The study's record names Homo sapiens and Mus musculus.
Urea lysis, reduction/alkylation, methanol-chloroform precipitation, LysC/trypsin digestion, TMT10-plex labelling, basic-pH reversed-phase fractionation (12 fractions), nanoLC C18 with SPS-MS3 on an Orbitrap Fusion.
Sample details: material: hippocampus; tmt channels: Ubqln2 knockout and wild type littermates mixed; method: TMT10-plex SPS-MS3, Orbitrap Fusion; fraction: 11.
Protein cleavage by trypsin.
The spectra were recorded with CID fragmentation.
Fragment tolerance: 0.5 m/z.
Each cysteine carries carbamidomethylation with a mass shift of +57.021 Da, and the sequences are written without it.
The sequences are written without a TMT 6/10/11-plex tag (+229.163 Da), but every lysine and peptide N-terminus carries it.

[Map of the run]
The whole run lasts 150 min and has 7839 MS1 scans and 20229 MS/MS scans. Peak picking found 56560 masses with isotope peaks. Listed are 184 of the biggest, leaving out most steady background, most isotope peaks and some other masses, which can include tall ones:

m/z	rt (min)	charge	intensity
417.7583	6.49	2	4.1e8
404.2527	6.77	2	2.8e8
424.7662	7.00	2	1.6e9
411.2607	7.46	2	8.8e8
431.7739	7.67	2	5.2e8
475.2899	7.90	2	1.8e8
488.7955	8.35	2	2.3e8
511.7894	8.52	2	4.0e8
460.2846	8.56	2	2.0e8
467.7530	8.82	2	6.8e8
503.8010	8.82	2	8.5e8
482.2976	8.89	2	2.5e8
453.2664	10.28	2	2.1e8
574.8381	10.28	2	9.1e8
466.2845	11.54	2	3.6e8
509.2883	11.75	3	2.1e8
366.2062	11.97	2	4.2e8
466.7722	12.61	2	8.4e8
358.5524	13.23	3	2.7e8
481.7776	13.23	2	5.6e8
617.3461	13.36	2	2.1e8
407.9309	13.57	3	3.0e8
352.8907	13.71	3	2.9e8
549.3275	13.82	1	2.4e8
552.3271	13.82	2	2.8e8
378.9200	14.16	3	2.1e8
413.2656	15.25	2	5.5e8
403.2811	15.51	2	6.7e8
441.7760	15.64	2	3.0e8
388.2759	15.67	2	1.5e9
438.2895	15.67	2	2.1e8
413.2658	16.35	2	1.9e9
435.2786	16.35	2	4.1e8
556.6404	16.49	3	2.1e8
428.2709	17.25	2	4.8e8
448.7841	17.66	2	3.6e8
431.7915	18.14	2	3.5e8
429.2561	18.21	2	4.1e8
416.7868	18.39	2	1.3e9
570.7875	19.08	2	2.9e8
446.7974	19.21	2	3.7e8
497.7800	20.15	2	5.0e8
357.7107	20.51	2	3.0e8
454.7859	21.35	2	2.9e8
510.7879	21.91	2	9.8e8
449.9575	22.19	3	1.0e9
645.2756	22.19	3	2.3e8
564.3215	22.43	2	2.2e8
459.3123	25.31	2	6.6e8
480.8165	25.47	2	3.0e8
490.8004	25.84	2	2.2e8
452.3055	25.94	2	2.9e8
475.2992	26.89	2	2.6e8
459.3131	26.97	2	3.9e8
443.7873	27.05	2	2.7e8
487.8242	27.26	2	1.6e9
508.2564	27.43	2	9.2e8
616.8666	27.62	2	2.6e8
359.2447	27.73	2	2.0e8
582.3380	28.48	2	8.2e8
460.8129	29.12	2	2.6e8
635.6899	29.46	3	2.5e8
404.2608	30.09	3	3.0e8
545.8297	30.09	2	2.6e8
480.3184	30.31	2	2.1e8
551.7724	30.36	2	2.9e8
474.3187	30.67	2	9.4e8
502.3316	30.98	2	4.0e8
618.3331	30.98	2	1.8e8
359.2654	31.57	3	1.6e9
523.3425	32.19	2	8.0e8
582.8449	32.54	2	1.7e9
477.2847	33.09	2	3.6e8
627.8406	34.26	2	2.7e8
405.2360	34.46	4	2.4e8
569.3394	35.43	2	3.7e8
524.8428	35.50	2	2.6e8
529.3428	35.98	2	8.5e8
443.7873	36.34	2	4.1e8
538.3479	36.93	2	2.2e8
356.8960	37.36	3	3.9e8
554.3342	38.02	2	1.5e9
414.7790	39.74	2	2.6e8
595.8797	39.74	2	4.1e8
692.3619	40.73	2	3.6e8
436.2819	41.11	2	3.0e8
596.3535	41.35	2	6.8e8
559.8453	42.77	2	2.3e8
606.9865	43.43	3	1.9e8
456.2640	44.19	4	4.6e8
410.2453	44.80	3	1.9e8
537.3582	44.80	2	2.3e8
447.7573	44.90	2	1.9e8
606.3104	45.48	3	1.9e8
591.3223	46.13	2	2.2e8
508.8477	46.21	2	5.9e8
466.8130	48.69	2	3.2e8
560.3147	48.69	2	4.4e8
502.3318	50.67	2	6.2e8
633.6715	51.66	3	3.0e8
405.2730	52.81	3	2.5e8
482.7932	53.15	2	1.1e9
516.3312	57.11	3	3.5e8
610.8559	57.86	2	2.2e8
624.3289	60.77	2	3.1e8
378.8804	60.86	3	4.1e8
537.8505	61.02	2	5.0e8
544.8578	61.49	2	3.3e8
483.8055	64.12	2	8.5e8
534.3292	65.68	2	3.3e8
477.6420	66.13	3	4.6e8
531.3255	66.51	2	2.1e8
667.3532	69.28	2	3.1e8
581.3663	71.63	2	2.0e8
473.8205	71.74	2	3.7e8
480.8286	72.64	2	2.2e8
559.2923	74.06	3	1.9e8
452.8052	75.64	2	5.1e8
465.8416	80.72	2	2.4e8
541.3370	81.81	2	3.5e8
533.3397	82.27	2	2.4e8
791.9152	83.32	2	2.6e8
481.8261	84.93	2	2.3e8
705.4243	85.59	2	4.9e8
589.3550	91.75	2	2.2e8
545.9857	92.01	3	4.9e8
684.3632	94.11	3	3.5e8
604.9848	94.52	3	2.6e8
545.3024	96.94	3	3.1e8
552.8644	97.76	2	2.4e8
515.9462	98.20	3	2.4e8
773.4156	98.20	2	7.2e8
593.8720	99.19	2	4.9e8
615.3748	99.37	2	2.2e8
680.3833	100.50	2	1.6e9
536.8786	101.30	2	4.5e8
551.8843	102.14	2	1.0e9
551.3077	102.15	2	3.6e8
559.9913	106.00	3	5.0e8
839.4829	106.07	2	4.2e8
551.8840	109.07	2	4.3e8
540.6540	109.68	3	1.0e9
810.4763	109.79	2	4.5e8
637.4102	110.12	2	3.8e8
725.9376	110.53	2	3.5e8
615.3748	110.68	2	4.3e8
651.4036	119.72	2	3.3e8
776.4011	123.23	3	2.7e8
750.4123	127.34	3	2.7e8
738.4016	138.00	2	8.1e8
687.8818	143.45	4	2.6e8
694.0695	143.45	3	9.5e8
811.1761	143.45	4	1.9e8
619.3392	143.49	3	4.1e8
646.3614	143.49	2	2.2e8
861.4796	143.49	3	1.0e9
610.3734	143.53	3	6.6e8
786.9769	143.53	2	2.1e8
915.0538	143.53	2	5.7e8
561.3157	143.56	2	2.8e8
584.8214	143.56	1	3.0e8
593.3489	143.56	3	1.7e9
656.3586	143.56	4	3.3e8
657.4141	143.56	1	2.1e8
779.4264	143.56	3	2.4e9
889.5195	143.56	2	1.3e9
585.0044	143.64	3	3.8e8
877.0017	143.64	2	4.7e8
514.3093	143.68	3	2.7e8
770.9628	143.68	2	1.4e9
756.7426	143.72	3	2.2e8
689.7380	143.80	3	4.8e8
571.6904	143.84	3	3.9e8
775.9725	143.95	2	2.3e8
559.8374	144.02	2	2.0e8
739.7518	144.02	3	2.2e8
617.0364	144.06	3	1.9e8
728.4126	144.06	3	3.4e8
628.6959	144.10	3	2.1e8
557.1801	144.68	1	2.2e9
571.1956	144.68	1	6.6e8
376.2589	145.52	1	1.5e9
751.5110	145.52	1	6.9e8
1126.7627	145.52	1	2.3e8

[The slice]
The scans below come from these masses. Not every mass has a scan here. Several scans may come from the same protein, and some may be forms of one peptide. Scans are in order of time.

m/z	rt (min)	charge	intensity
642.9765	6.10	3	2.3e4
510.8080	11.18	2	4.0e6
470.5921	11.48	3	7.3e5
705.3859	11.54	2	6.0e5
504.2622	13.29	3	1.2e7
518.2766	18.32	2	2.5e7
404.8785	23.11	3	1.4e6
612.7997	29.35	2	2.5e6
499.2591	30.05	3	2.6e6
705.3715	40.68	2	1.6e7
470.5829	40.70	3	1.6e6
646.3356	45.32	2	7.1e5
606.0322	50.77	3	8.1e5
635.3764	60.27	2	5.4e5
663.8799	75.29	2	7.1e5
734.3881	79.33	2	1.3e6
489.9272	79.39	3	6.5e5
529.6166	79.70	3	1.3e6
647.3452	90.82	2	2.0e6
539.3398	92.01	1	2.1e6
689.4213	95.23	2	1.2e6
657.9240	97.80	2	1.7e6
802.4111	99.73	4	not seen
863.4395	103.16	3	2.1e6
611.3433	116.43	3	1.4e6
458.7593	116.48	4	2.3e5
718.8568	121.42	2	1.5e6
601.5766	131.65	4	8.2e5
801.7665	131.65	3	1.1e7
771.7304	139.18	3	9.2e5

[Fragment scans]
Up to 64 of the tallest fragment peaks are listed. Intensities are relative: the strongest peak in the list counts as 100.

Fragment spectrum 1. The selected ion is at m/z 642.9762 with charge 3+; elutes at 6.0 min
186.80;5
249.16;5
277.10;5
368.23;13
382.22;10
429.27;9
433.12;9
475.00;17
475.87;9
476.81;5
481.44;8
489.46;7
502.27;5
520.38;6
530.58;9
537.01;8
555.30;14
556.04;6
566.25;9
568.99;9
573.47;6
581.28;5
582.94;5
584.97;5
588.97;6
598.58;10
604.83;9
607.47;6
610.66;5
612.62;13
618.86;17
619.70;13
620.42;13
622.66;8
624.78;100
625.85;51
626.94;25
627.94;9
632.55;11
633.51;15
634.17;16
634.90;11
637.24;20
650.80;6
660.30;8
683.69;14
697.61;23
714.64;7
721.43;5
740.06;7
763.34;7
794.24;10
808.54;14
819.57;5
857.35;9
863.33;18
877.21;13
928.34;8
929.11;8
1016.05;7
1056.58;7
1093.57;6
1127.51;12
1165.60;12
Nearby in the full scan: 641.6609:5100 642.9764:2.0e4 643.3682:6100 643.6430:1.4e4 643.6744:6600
ID: VCHHADCQQLHHR (prob. 0.99)
Peak identities: 637.24 p-18^3+ | 808.54 b11^2+ | 683.69 b9^2+ | 555.30 b7^2+ | 877.21 b12^2+ | 382.22 b4^2+ | 763.34 b4 | 489.46 b2 | 740.06 b10^2+ | 1093.57 y8 | 582.94 y9^2+

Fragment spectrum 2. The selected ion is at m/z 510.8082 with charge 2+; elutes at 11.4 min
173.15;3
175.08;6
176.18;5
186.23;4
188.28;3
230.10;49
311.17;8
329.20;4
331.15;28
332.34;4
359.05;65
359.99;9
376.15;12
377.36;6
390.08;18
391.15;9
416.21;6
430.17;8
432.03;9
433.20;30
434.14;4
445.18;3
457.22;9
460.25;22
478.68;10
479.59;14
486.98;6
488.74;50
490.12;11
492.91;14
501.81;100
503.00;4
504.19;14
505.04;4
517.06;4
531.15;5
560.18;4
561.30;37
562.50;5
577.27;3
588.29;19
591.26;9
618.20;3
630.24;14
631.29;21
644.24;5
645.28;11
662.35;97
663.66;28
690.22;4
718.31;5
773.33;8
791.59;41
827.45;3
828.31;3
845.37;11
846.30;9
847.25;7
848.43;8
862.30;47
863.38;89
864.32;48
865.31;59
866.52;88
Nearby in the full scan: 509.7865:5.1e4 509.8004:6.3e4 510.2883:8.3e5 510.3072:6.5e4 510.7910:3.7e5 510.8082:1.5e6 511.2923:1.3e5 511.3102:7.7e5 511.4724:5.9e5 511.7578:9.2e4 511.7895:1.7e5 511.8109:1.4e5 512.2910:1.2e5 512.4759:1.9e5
ID: M[+15.9949]LATLAR (prob. 0.75); M[+15.9949]LSLVGR (prob. 0.15)
Different peptides fit this precursor.
Peak identities under the best match: 501.81 p-18^2+ | 662.35 b4 | 359.05 y3 | 561.30 b3 | 460.25 y4 | 490.12 b2 | 359.99 y3 isotope | 175.08 y1

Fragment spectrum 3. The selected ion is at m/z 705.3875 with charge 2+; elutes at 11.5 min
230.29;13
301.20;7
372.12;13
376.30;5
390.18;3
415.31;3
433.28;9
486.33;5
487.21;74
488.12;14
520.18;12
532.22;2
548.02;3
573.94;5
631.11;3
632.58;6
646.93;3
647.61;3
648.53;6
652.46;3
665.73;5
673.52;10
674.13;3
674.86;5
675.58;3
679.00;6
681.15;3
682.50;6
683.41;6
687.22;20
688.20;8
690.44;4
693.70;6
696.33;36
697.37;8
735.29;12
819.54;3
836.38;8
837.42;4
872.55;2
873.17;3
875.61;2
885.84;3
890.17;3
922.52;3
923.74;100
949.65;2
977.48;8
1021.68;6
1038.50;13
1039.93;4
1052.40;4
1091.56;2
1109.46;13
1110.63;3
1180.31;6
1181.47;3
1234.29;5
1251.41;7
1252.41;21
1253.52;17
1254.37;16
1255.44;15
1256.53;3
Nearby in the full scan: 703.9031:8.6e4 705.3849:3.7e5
ID: AADSTSQSGK (prob. 0.99)
Peak identities: 923.74 y7 | 487.21 b3 | 696.33 p-18^2+ | 488.12 b3 isotope | 1109.46 y9 | 1038.50 y8 | 372.12 b2 | 735.29 y5 | 520.18 y3 | 433.28 y2 | 977.48 b8 | 836.38 y6 | 301.20 b1 | 648.53 y4 | 376.30 y1 | 837.42 y6 isotope | 1110.63 y9 isotope | 415.31 y2-18 | 1091.56 y9-18

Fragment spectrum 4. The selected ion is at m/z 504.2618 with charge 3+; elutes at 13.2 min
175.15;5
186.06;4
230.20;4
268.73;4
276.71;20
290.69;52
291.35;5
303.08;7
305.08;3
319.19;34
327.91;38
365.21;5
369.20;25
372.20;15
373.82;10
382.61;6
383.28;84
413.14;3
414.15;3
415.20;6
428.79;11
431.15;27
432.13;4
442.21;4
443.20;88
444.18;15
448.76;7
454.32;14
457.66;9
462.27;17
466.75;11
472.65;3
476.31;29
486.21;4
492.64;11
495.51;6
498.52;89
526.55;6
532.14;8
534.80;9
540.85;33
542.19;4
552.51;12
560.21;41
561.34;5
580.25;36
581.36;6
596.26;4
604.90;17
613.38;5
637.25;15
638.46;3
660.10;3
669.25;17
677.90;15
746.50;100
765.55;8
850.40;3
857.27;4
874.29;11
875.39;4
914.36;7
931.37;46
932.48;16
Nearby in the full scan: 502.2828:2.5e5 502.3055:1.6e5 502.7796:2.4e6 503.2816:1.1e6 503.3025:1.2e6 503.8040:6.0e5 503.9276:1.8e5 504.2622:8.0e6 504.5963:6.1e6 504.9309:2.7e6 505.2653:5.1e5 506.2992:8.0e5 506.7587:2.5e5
ID: AAAHGQWEQQR (prob. 0.99)
Peak identities: 498.52 p-18^3+ | 443.20 b3 | 383.28 b6^2+ | 290.69 b4^2+ | 931.37 y7 | 560.21 y4 | 580.25 b4 | 319.19 b5^2+ | 540.85 b8^2+ | 476.31 b7^2+ | 431.15 y3 | 604.90 b9^2+ | 669.25 b10^2+ | 932.48 y7 isotope | 637.25 b5 | 372.20 b2 | 444.18 b3 isotope | 428.79 y6-18^2+ | 874.29 y6 | 373.82 y5^2+ | 457.66 y7-17^2+ or y7-18^2+ | 534.80 y8^2+ | 914.36 y7-17 | 303.08 y2 | 415.20 a3 | 581.36 b4 isotope | 561.34 y4 isotope | 175.15 y1 | 542.19 y4-18 | 875.39 y6 isotope | 432.13 y3 isotope | 413.14 y3-18

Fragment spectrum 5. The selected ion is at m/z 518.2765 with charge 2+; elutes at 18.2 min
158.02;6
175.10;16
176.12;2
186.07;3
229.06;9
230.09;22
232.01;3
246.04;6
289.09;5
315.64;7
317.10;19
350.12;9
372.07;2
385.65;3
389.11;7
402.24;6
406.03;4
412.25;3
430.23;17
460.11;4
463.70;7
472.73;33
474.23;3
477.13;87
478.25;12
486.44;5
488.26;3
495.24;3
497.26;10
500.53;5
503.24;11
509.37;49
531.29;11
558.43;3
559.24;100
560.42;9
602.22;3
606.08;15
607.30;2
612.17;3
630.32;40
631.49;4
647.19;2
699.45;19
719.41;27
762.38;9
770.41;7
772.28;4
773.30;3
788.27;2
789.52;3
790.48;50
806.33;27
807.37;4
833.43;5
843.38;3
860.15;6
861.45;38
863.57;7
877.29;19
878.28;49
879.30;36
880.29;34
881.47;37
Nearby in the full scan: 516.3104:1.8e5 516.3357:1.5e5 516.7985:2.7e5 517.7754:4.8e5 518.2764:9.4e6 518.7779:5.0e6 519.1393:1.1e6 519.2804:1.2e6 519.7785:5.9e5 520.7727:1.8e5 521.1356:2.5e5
ID: SLEACAR (prob. 0.99)
Peak identities: 559.24 b3 | 477.13 y4 | 790.48 b5 | 509.37 p-18^2+ | 630.32 b4 | 861.45 b6 | 719.41 y6 | 317.10 b1 | 430.23 b2 | 175.10 y1 | 606.08 y5 | 478.25 y4 isotope | 531.29 a3 | 762.38 a5 | 229.06 y2-17 | 560.42 b3 isotope | 389.11 y3-17 | 158.02 y1-17 | 402.24 a2 | 246.04 y2 | 289.09 a1 | 833.43 a6 | 631.49 b4 isotope | 772.28 b5-18 | 460.11 y4-17 | 406.03 y3 | 843.38 b6-18 | 612.17 b4-18 | 412.25 b2-18 | 773.30 b5-18 isotope

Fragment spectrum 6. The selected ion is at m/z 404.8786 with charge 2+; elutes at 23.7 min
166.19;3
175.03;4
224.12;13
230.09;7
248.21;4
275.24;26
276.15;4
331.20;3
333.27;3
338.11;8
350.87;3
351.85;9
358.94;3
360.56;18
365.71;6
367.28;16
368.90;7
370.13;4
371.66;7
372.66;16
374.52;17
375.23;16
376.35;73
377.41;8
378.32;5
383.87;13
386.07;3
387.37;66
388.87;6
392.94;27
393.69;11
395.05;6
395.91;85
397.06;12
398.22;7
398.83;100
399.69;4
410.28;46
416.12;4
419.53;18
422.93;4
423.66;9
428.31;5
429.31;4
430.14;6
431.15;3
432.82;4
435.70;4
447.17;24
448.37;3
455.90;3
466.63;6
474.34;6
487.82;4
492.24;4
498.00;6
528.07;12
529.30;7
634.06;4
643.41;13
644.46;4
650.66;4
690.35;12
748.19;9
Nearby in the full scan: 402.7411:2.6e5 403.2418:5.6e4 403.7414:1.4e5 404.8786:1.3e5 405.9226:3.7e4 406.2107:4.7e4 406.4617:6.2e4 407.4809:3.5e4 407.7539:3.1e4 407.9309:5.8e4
ID: unassigned

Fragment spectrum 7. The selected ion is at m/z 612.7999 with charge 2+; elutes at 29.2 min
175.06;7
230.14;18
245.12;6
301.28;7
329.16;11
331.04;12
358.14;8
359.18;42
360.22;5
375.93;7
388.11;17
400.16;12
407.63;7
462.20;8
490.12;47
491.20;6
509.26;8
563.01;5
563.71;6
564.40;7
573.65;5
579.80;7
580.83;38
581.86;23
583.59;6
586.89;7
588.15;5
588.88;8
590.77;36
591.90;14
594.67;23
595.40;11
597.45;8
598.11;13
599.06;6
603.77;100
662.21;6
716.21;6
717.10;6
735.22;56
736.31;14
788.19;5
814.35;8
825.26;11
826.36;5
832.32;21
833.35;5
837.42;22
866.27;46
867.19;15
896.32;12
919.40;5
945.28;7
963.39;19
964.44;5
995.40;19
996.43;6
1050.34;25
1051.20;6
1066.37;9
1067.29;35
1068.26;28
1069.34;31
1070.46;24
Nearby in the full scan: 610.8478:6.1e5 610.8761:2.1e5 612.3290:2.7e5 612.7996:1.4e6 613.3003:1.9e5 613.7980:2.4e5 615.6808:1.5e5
ID: EMPSGTMSR (prob. 0.98)
Peak identities: 603.77 p-18^2+ | 735.22 y7 | 490.12 b2 | 866.27 y8 | 359.18 b1 | 1050.34 b8 | 832.32 b6 | 963.39 b7 | 867.19 y8 isotope | 736.31 y7 isotope | 331.04 a1 | 814.35 b6-18 | 462.20 a2 | 945.28 b7-18 | 175.06 y1 | 491.20 b2 isotope | 1051.20 b8 isotope | 360.22 b1 isotope | 833.35 b6 isotope | 964.44 b7 isotope

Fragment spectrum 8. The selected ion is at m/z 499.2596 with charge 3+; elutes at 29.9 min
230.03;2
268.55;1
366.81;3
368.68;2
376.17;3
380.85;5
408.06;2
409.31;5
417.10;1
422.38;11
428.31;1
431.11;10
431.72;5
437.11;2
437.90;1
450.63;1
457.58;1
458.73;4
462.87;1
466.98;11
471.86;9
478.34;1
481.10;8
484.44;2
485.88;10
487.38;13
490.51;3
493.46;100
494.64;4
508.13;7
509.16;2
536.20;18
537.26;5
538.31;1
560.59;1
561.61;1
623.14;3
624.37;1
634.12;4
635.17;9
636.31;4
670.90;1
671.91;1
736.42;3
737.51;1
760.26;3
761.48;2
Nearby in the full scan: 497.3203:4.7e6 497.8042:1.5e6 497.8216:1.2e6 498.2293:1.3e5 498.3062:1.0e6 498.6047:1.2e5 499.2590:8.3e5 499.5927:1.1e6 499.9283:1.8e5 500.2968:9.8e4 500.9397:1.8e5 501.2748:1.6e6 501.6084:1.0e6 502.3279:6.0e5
ID: YDDHTVCK (prob. 0.98)
Peak identities: 493.46 p-18^3+ | 536.20 y2 | 422.38 b5-18^2+ | 431.11 b5^2+ | 485.88 y6-18^2+ | 471.86 b6-18^2+ | 635.17 y3 | 508.13 b2 | 537.26 y2 isotope | 636.31 y3 isotope | 623.14 b3 | 376.17 y1 | 736.42 y4 | 760.26 b4 | 509.16 b2 isotope | 737.51 y4 isotope

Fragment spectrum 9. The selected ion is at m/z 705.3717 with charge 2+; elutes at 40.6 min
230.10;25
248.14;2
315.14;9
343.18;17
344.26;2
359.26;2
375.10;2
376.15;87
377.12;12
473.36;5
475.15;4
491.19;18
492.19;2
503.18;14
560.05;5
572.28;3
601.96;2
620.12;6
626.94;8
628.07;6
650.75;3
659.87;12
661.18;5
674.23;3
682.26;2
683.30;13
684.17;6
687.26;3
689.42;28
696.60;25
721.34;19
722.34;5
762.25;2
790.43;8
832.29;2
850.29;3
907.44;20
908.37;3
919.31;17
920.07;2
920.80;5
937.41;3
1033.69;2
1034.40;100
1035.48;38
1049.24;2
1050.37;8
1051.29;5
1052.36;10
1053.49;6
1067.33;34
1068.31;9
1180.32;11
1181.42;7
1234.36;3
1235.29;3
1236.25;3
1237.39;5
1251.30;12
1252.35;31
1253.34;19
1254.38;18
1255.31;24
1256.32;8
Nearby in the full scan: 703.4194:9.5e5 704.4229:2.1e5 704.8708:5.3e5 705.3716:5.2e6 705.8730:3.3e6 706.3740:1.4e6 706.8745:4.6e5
ID: LCGETEDK (prob. 0.99)
Peak identities: 1034.40 b7 | 376.15 y1 | 1035.48 b7 isotope | 1067.33 y7 | 696.60 p-18^2+ | 907.44 y6 | 721.34 y4 | 491.19 y2 | 919.31 b6 | 343.18 b1 | 503.18 b2 | 377.12 y1 isotope | 1068.31 y7 isotope | 315.14 a1 | 790.43 b5 | 1050.37 y7-17 | 620.12 y3 | 661.18 a4 | 722.34 y4 isotope | 1051.29 y7-17 isotope | 475.15 a2 | 850.29 y5 | 908.37 y6 isotope | 492.19 y2 isotope | 359.26 y1-17 | 762.25 a5 | 832.29 y5-18

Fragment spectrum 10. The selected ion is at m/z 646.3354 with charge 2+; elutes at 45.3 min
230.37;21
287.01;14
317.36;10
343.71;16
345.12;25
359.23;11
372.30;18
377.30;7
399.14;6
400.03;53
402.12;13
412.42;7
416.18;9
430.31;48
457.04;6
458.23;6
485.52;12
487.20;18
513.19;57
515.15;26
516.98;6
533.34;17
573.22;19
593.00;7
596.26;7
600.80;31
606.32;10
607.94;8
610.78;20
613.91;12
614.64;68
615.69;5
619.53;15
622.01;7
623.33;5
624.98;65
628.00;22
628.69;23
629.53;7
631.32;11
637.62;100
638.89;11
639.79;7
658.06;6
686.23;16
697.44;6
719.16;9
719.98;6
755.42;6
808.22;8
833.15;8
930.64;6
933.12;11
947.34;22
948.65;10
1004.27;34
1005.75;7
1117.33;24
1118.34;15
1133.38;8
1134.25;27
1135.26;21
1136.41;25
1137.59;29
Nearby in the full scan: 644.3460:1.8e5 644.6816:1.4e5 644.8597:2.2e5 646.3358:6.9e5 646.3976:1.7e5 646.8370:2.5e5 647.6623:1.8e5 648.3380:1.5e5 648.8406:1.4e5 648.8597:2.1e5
ID: DNNLSCALR (prob. 0.99)
Peak identities: 637.62 p-18^2+ | 1004.27 b7 | 345.12 b1 | 1117.33 b8 | 947.34 y8 | 573.22 b3 | 686.23 b4 | 1118.34 b8 isotope | 359.23 y3 | 606.32 y5 | 719.16 y6 | 755.42 b5-18

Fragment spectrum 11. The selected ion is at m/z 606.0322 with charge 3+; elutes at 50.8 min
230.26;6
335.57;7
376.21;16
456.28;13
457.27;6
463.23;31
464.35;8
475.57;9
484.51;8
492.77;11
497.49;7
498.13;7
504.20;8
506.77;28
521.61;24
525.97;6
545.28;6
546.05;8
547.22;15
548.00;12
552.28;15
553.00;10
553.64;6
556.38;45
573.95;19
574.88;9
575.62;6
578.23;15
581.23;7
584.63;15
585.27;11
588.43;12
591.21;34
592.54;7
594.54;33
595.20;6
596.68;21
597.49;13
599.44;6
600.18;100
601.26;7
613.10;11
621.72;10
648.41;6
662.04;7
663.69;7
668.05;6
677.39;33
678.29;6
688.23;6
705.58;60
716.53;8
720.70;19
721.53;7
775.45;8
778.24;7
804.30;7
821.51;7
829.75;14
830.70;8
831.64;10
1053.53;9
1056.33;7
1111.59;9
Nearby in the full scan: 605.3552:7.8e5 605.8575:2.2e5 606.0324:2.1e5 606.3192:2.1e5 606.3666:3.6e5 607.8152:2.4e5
ID: RVQALNTVNQSK (prob. 0.99)
Peak identities: 600.18 p-18^3+ | 705.58 y4 | 556.38 b8^2+ | 591.21 y3 | 677.39 b10^2+ | 463.23 y2 | 506.77 b7^2+ | 720.70 b11^2+ | 376.21 y1 | 456.28 b6^2+ | 613.10 b9^2+ or b3 | 585.27 a3 | 1111.59 b8 | 464.35 y2 isotope | 804.30 y5 | 688.23 y4-17

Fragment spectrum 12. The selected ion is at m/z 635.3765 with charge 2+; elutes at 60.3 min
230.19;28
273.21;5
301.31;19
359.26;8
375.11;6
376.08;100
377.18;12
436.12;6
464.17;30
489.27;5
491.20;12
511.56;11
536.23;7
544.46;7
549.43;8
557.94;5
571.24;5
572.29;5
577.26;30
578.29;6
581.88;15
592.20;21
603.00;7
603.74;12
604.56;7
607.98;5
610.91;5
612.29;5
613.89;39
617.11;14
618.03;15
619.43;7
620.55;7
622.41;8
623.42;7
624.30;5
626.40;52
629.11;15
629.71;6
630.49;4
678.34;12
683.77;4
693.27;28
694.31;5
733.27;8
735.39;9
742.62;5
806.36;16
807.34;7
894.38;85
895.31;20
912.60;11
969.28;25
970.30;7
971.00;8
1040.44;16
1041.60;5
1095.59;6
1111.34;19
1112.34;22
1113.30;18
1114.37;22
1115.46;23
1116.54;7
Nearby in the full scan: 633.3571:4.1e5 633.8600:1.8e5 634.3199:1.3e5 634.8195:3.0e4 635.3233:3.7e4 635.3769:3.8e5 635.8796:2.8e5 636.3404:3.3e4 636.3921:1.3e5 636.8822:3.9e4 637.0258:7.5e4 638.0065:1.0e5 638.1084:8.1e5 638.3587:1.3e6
ID: AYLTTDK (prob. 0.99)
Peak identities: 376.08 y1 | 894.38 b6 | 626.40 p-18^2+ | 577.26 b3 | 464.17 b2 | 693.27 y4 | 592.20 y3 | 895.31 b6 isotope | 806.36 y5 | 678.34 b4 | 377.18 y1 isotope | 491.20 y2 | 807.34 y5 isotope | 436.12 a2 | 578.29 b3 isotope | 694.31 y4 isotope | 273.21 a1

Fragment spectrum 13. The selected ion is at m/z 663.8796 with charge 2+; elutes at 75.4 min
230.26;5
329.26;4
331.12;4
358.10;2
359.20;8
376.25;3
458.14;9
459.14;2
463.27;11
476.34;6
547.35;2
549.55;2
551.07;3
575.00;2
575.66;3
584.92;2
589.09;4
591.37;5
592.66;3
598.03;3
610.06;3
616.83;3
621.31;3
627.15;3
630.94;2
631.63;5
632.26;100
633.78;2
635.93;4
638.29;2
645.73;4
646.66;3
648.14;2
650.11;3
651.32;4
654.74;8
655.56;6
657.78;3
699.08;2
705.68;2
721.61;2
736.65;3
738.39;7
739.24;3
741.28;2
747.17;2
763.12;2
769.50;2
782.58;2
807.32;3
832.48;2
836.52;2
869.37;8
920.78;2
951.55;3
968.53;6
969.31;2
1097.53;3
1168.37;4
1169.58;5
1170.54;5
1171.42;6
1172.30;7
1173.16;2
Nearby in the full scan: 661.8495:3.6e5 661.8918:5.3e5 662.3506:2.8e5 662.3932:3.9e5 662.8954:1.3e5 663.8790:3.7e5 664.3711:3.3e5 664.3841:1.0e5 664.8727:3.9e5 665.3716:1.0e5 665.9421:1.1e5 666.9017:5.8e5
ID: EVMFQSK (prob. 0.90)
Peak identities: 463.27 y2 | 458.14 b2 | 654.74 p-18^2+ | 869.37 y5 | 738.39 y4 | 968.53 y6 | 591.37 y3 | 331.12 a1 | 376.25 y1 | 739.24 y4 isotope | 459.14 b2 isotope

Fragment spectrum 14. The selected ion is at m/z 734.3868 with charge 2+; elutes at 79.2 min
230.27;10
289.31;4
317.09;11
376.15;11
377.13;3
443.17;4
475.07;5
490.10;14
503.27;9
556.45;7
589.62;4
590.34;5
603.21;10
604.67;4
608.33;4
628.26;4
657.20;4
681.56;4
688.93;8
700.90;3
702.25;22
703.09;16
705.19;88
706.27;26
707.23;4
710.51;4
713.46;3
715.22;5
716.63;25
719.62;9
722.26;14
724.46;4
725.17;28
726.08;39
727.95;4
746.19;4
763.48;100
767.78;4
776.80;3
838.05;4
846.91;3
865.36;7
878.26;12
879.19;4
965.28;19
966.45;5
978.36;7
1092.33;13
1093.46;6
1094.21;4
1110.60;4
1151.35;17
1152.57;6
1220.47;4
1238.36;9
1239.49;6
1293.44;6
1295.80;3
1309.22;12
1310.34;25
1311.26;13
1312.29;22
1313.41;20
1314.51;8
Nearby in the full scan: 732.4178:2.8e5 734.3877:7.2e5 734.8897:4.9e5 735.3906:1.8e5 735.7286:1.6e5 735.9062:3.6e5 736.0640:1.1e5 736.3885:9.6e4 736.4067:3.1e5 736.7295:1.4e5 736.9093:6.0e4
ID: SWSDCLNK (prob. 0.99)
Peak identities: 763.48 y4 | 705.19 b4 | 726.08 p-17^2+ | 725.17 p-18^2+ | 706.27 b4 isotope | 965.28 y6 | 1151.35 y7 | 490.10 y2 | 1092.33 b7 | 878.26 y5 | 376.15 y1 | 317.09 b1 | 603.21 y3 | 503.27 b2 | 865.36 b5 | 978.36 b6 | 1093.46 b7 isotope | 590.34 b3 | 966.45 y6 isotope | 475.07 a2 | 746.19 y4-17 | 879.19 y5 isotope | 377.13 y1 isotope

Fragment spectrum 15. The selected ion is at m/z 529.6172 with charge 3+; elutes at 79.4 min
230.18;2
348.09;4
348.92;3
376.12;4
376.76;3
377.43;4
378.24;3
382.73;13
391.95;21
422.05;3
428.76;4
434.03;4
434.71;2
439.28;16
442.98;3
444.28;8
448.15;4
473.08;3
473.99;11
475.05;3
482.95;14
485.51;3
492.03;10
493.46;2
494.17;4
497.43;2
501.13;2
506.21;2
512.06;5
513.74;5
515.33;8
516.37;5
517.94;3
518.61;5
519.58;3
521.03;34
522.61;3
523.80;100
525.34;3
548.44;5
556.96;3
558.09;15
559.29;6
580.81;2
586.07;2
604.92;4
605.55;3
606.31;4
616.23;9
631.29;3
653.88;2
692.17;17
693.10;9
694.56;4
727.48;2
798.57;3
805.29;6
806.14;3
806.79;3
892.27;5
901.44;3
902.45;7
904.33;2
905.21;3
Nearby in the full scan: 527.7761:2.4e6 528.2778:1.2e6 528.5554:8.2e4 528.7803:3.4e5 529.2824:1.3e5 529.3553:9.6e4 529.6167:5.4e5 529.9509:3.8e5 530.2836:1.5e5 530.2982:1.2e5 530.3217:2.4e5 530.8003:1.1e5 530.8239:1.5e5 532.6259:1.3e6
ID: SIQHSISMPAMR (prob. 0.95)
Peak identities: 523.80 p-18^3+ | 391.95 b5^2+ | 692.17 y6 | 439.28 b6-18^2+ | 558.09 b3 | 482.95 b7-18^2+ or b7-17^2+ | 382.73 b5-18^2+ | 473.99 y4 | 492.03 b7^2+ | 693.10 y6 isotope | 515.33 y9^2+ | 559.29 b3 isotope | 805.29 y7 | 892.27 y8 | 448.15 b6^2+ | 806.14 y7 isotope | 475.05 y4 isotope

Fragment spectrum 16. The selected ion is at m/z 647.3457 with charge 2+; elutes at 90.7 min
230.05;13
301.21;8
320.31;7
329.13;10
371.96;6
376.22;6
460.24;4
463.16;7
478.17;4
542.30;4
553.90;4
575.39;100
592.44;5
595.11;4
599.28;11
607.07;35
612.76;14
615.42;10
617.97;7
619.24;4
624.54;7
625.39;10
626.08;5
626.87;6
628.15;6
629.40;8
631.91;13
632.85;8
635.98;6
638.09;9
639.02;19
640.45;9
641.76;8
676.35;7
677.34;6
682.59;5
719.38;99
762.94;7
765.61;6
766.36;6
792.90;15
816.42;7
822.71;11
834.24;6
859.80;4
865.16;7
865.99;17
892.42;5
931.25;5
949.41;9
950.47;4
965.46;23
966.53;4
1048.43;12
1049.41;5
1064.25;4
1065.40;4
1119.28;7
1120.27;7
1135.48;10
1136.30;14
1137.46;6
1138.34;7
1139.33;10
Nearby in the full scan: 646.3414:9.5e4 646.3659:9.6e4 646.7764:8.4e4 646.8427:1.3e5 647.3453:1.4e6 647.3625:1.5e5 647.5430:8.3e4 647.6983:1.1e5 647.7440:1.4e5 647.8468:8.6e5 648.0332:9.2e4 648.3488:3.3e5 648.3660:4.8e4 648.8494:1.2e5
ID: VMDTSWVAR (prob. 0.99)
Peak identities: 575.39 b3 | 719.38 y6 | 965.46 y8 | 1048.43 b7 | 329.13 b1 | 638.09 p-18^2+ | 949.41 b6 | 301.21 a1 | 816.42 y7-18 | 676.35 b4 | 834.24 y7 | 1049.41 b7 isotope | 966.53 y8 isotope | 950.47 b6 isotope | 460.24 b2

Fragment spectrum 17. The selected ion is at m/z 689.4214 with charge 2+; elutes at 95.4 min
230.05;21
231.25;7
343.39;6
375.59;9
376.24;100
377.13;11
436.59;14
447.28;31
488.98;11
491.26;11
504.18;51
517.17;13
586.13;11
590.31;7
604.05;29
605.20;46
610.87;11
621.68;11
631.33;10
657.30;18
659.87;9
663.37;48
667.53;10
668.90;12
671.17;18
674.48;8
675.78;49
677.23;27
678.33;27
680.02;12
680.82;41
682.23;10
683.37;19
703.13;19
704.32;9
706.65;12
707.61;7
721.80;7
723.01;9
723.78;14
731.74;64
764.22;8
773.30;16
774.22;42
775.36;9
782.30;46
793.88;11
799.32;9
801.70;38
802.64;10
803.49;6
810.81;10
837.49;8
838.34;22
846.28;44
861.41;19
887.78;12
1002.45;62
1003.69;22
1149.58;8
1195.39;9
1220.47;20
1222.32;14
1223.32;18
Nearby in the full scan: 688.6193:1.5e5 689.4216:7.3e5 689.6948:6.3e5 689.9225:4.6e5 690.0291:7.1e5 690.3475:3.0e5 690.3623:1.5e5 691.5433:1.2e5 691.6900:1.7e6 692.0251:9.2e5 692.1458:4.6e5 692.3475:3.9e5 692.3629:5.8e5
ID: SSLSVALDK (prob. 0.98)
Peak identities: 376.24 y1 | 1002.45 b8 | 774.22 y5 or b6 | 604.05 b4 or y3 | 703.13 b5 | 861.41 y6 | 517.17 b3 | 680.02 p-18^2+ | 491.26 y2 | 488.98 a3 | 377.13 y1 isotope | 586.13 b4-18 or y3-18 | 704.32 b5 isotope

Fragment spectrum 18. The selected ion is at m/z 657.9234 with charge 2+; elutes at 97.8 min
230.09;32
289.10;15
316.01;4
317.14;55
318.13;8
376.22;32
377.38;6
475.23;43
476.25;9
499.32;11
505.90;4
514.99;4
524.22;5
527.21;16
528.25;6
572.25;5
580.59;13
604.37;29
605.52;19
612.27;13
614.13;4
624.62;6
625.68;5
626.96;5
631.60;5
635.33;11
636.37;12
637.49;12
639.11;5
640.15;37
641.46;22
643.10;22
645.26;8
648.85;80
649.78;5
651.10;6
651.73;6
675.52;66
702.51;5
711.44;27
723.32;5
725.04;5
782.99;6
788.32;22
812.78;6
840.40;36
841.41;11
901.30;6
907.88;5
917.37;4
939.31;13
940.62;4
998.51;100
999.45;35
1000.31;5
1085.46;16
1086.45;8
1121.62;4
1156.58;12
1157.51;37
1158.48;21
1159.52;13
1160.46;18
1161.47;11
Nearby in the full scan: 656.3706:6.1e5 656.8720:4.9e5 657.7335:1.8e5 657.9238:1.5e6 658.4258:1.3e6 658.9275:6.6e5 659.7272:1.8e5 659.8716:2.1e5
ID: SPILAEVK (prob. 0.99)
Peak identities: 998.51 y7 | 648.85 p-18^2+ | 675.52 y4 | 317.14 b1 | 475.23 y2 | 640.15 b4 | 840.40 b6 | 999.45 y7 isotope | 376.22 y1 | 604.37 y3 | 711.44 b5 | 788.32 y5 | 527.21 b3 | 289.10 a1 | 939.31 b7 | 499.32 a3 | 841.41 b6 isotope | 476.25 y2 isotope | 377.38 y1 isotope | 528.25 b3 isotope

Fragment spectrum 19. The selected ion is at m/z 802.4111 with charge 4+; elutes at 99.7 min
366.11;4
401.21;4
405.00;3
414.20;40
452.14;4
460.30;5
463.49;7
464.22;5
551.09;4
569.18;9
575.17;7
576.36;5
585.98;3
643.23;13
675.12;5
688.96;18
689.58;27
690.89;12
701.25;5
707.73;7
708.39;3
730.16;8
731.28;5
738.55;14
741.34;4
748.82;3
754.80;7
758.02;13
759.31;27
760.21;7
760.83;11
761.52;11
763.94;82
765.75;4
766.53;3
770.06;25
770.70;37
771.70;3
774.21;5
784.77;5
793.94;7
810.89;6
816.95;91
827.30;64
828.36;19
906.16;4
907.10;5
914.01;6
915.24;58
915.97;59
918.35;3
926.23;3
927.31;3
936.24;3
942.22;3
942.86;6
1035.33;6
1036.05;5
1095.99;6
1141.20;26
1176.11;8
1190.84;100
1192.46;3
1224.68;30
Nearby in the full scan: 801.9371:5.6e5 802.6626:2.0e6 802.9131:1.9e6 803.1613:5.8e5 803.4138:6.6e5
ID: SSGNPSPPALGEGPRPVPPPCVPSGGGAPER (prob. 0.99)
Peak identities: 1190.84 b22^2+ | 816.95 y25^3+ | 827.30 y9 | 915.24 b17^2+ | 414.20 y9^2+ | 1224.68 y25^2+ | 689.58 y14^2+ | 759.31 b6 | 1141.20 b21^2+ | 828.36 y9 isotope | 738.55 y15^2+ | 643.23 y7 | 690.89 y21^3+ or b13^2+ | 569.18 y6-17 or b10^2+ | 730.16 y8 | 1176.11 y24^2+ | 575.17 b4 | 760.21 b6 isotope | 914.01 y18^2+ | 731.28 y8 isotope | 401.21 y3 | 741.34 b6-18

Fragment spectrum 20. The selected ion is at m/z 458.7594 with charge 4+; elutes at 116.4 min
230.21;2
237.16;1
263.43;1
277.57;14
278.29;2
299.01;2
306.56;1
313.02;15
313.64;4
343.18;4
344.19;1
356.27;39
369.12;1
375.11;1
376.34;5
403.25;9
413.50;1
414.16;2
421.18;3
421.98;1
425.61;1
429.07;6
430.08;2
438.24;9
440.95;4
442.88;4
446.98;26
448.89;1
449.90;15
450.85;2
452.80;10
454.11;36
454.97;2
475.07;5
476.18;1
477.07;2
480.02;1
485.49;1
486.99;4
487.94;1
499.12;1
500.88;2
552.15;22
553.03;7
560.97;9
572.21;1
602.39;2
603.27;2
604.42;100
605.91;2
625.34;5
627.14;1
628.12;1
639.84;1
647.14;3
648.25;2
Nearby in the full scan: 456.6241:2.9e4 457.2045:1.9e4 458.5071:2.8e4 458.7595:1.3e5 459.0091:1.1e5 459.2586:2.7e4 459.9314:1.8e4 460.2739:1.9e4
ID: INPASM[+15.9949]FDVHVK (prob. 0.99)
Peak identities: 604.42 y8^2+ | 356.27 y4^2+ | 454.11 p-18^4+ | 560.97 y7^2+ | 403.25 y8^3+ | 625.34 b4 | 376.34 y1 | 343.18 b1

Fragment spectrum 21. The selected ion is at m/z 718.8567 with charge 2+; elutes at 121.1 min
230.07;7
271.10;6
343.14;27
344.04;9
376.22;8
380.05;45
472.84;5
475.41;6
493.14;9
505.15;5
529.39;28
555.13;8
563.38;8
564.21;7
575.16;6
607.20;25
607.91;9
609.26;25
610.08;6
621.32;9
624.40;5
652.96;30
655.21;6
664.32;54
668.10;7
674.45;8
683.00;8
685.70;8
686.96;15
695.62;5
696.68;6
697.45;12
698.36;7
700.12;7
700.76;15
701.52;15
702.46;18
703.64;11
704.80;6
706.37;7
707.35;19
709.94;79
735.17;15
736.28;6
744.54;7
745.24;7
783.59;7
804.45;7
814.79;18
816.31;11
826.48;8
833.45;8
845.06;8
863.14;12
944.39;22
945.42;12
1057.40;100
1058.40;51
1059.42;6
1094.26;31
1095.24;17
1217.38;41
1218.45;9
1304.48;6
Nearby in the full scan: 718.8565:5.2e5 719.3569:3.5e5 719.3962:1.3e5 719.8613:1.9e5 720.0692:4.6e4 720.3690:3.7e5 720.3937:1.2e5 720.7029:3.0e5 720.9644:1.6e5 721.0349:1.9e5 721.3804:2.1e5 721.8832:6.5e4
ID: LPDFNQICSN (prob. 0.99)
Peak identities: 1057.40 b7 | 709.94 p-18^2+ | 1058.40 b7 isotope | 380.05 y3 | 1217.38 b8 | 1094.26 y9 | 343.14 b1 | 944.39 b6 | 702.46 b4 | 1095.24 y9 isotope | 735.17 y6 | 945.42 b6 isotope | 816.31 b5 | 703.64 b4 isotope | 1218.45 b8 isotope | 621.32 y5 | 493.14 y4 | 555.13 b3 | 674.45 a4 | 736.28 y6 isotope | 1304.48 b9

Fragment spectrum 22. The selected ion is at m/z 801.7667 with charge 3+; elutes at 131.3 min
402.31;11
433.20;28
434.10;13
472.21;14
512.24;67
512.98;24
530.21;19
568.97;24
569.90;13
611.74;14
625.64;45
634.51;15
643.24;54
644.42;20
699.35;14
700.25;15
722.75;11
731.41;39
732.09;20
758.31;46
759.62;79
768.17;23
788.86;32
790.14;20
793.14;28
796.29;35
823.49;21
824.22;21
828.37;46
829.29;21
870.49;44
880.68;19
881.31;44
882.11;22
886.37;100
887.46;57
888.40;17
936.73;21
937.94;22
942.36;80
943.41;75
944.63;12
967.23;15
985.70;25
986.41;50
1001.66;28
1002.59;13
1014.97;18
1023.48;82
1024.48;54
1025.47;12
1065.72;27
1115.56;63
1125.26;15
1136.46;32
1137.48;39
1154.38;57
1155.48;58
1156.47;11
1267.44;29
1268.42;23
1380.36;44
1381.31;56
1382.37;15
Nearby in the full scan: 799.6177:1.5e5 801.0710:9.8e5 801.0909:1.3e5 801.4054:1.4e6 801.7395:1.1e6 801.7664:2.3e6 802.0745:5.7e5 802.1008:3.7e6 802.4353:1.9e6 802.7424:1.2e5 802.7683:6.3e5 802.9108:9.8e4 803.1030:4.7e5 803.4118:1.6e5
ID: LELNENPDILHQDIQQVR (prob. 0.99)
Peak identities: 886.37 y7 | 1023.48 y8 | 942.36 b6 | 759.62 b11^2+ | 512.24 y8^2+ or y4-18 | 1115.56 b17^2+ | 887.46 y7 isotope | 1154.38 b8 | 643.24 y5 | 1024.48 y8 isotope | 758.31 y6 | 828.37 b5 | 881.31 b13^2+ | 731.41 y12^2+ | 1137.48 b8-17 | 788.86 y13^2+ | 1136.46 y9 | 1267.44 b9 | 1001.66 b15^2+ | 1065.72 b16^2+ | 568.97 y9^2+ or y14^3+ | 1268.42 b9 isotope | 937.94 b14^2+ | 829.29 b5 isotope | 823.49 b12^2+ | 644.42 y5 isotope | 530.21 y4 | 634.51 b9^2+ | 472.21 b2 | 699.35 b4

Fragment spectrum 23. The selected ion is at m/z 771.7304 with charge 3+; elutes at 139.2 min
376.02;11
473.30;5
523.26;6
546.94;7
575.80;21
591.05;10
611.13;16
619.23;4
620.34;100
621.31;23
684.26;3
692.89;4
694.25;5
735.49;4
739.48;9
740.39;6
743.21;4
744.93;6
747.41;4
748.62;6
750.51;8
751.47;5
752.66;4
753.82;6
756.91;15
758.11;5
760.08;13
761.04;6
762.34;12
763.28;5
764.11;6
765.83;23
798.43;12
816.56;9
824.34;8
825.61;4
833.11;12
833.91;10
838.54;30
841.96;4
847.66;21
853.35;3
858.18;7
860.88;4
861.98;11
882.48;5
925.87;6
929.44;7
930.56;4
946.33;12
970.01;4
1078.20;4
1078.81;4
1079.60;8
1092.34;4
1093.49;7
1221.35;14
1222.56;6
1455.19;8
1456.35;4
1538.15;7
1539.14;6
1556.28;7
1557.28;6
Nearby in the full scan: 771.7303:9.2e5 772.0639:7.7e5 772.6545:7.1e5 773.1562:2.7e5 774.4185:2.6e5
ID: DMDNQIFGAYATHPFK (prob. 0.99)
Peak identities: 620.34 y3 | 838.54 b13-18^2+ or b13-17^2+ | 621.31 y3 isotope | 765.83 p-18^3+ | 575.80 b8^2+ | 847.66 b13^2+ | 611.13 b9^2+ or y9^2+ | 1221.35 b9 | 833.11 b5 | 946.33 b6 | 376.02 y1 | 861.98 y13^2+ | 591.05 b3 | 929.44 y6 | 1093.49 b7 | 858.18 y5 | 523.26 y2 | 692.89 b10^2+ | 1092.34 y7 | 930.56 y6 isotope

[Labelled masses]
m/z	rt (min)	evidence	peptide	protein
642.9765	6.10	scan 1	VCHHADCQQLHHR	Plekhg5
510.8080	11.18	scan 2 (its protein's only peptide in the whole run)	M[+15.9949]LATLAR (uncertain)	SUGCT, if the peptide is right (rests on one peptide)
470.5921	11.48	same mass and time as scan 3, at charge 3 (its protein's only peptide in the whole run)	AADSTSQSGK	Atf7ip (rests on one peptide)
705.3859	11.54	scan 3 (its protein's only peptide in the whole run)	AADSTSQSGK	Atf7ip (rests on one peptide)
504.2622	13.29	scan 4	AAAHGQWEQQR	Ccdc177
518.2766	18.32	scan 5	SLEACAR	Ccdc177
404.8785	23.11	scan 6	unassigned	-
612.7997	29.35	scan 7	EMPSGTMSR	Plekhg5
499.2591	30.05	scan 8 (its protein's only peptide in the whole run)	YDDHTVCK	Ip6k1 (rests on one peptide)
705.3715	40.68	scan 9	LCGETEDK	Arhgap44
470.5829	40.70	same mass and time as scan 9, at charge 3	LCGETEDK	Arhgap44
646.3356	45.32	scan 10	DNNLSCALR	Sh3pxd2a
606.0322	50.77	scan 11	RVQALNTVNQSK	Sh3pxd2a
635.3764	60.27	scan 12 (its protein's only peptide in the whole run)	AYLTTDK	Gnptab (rests on one peptide)
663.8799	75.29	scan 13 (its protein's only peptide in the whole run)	EVMFQSK	von Willebrand factor A domain-containing protein 5A (Q8BGF0) (rests on one peptide)
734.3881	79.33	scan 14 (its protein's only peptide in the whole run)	SWSDCLNK	Supt16h (rests on one peptide)
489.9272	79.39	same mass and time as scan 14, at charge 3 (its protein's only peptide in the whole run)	SWSDCLNK	Supt16h (rests on one peptide)
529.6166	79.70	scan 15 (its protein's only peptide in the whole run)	SIQHSISMPAMR	Tpd52 (or a close relative) (rests on one peptide)
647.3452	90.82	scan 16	VMDTSWVAR	Arhgap44
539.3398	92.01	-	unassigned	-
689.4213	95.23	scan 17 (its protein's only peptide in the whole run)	SSLSVALDK	MIB2 (rests on one peptide)
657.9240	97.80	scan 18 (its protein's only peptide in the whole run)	SPILAEVK	Kcnh1 (rests on one peptide)
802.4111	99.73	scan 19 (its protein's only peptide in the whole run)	SSGNPSPPALGEGPRPVPPPCVPSGGGAPER	Ttc9 (rests on one peptide)
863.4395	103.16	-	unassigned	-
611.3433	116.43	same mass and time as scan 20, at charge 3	INPASM[+15.9949]FDVHVK	Pygb
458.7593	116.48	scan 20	INPASM[+15.9949]FDVHVK	Pygb
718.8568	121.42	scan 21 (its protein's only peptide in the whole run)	LPDFNQICSN	Pmpcb (rests on one peptide)
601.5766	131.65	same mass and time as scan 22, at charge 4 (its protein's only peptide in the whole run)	LELNENPDILHQDIQQVR	Clvs1 (rests on one peptide)
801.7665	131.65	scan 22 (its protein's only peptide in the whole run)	LELNENPDILHQDIQQVR	Clvs1 (rests on one peptide)
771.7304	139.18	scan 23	DMDNQIFGAYATHPFK	Ncoa7

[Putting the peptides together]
- Scans 1 and 7: 2 peptides of Pleckstrin homology domain-containing family G member 5 (Plekhg5, Q66T02). These scans cover residues 41-53 and 1026-1034 of its 1073 residues.
- Scans 4 and 5: 2 peptides of Coiled-coil domain-containing protein 177 (Ccdc177, Q3UHB8). These scans cover residues 93-99 and 359-369 of its 706 residues.
- Scans 9 and 16: 2 peptides of Rho GTPase-activating protein 44 (Arhgap44, Q5SSM3). These scans cover residues 97-104 and 519-527 of its 814 residues.
- Scans 10 and 11: 2 peptides of SH3 and PX domain-containing protein 2A (Sh3pxd2a, O89032). These scans cover residues 923-934 and 981-989 of its 1124 residues.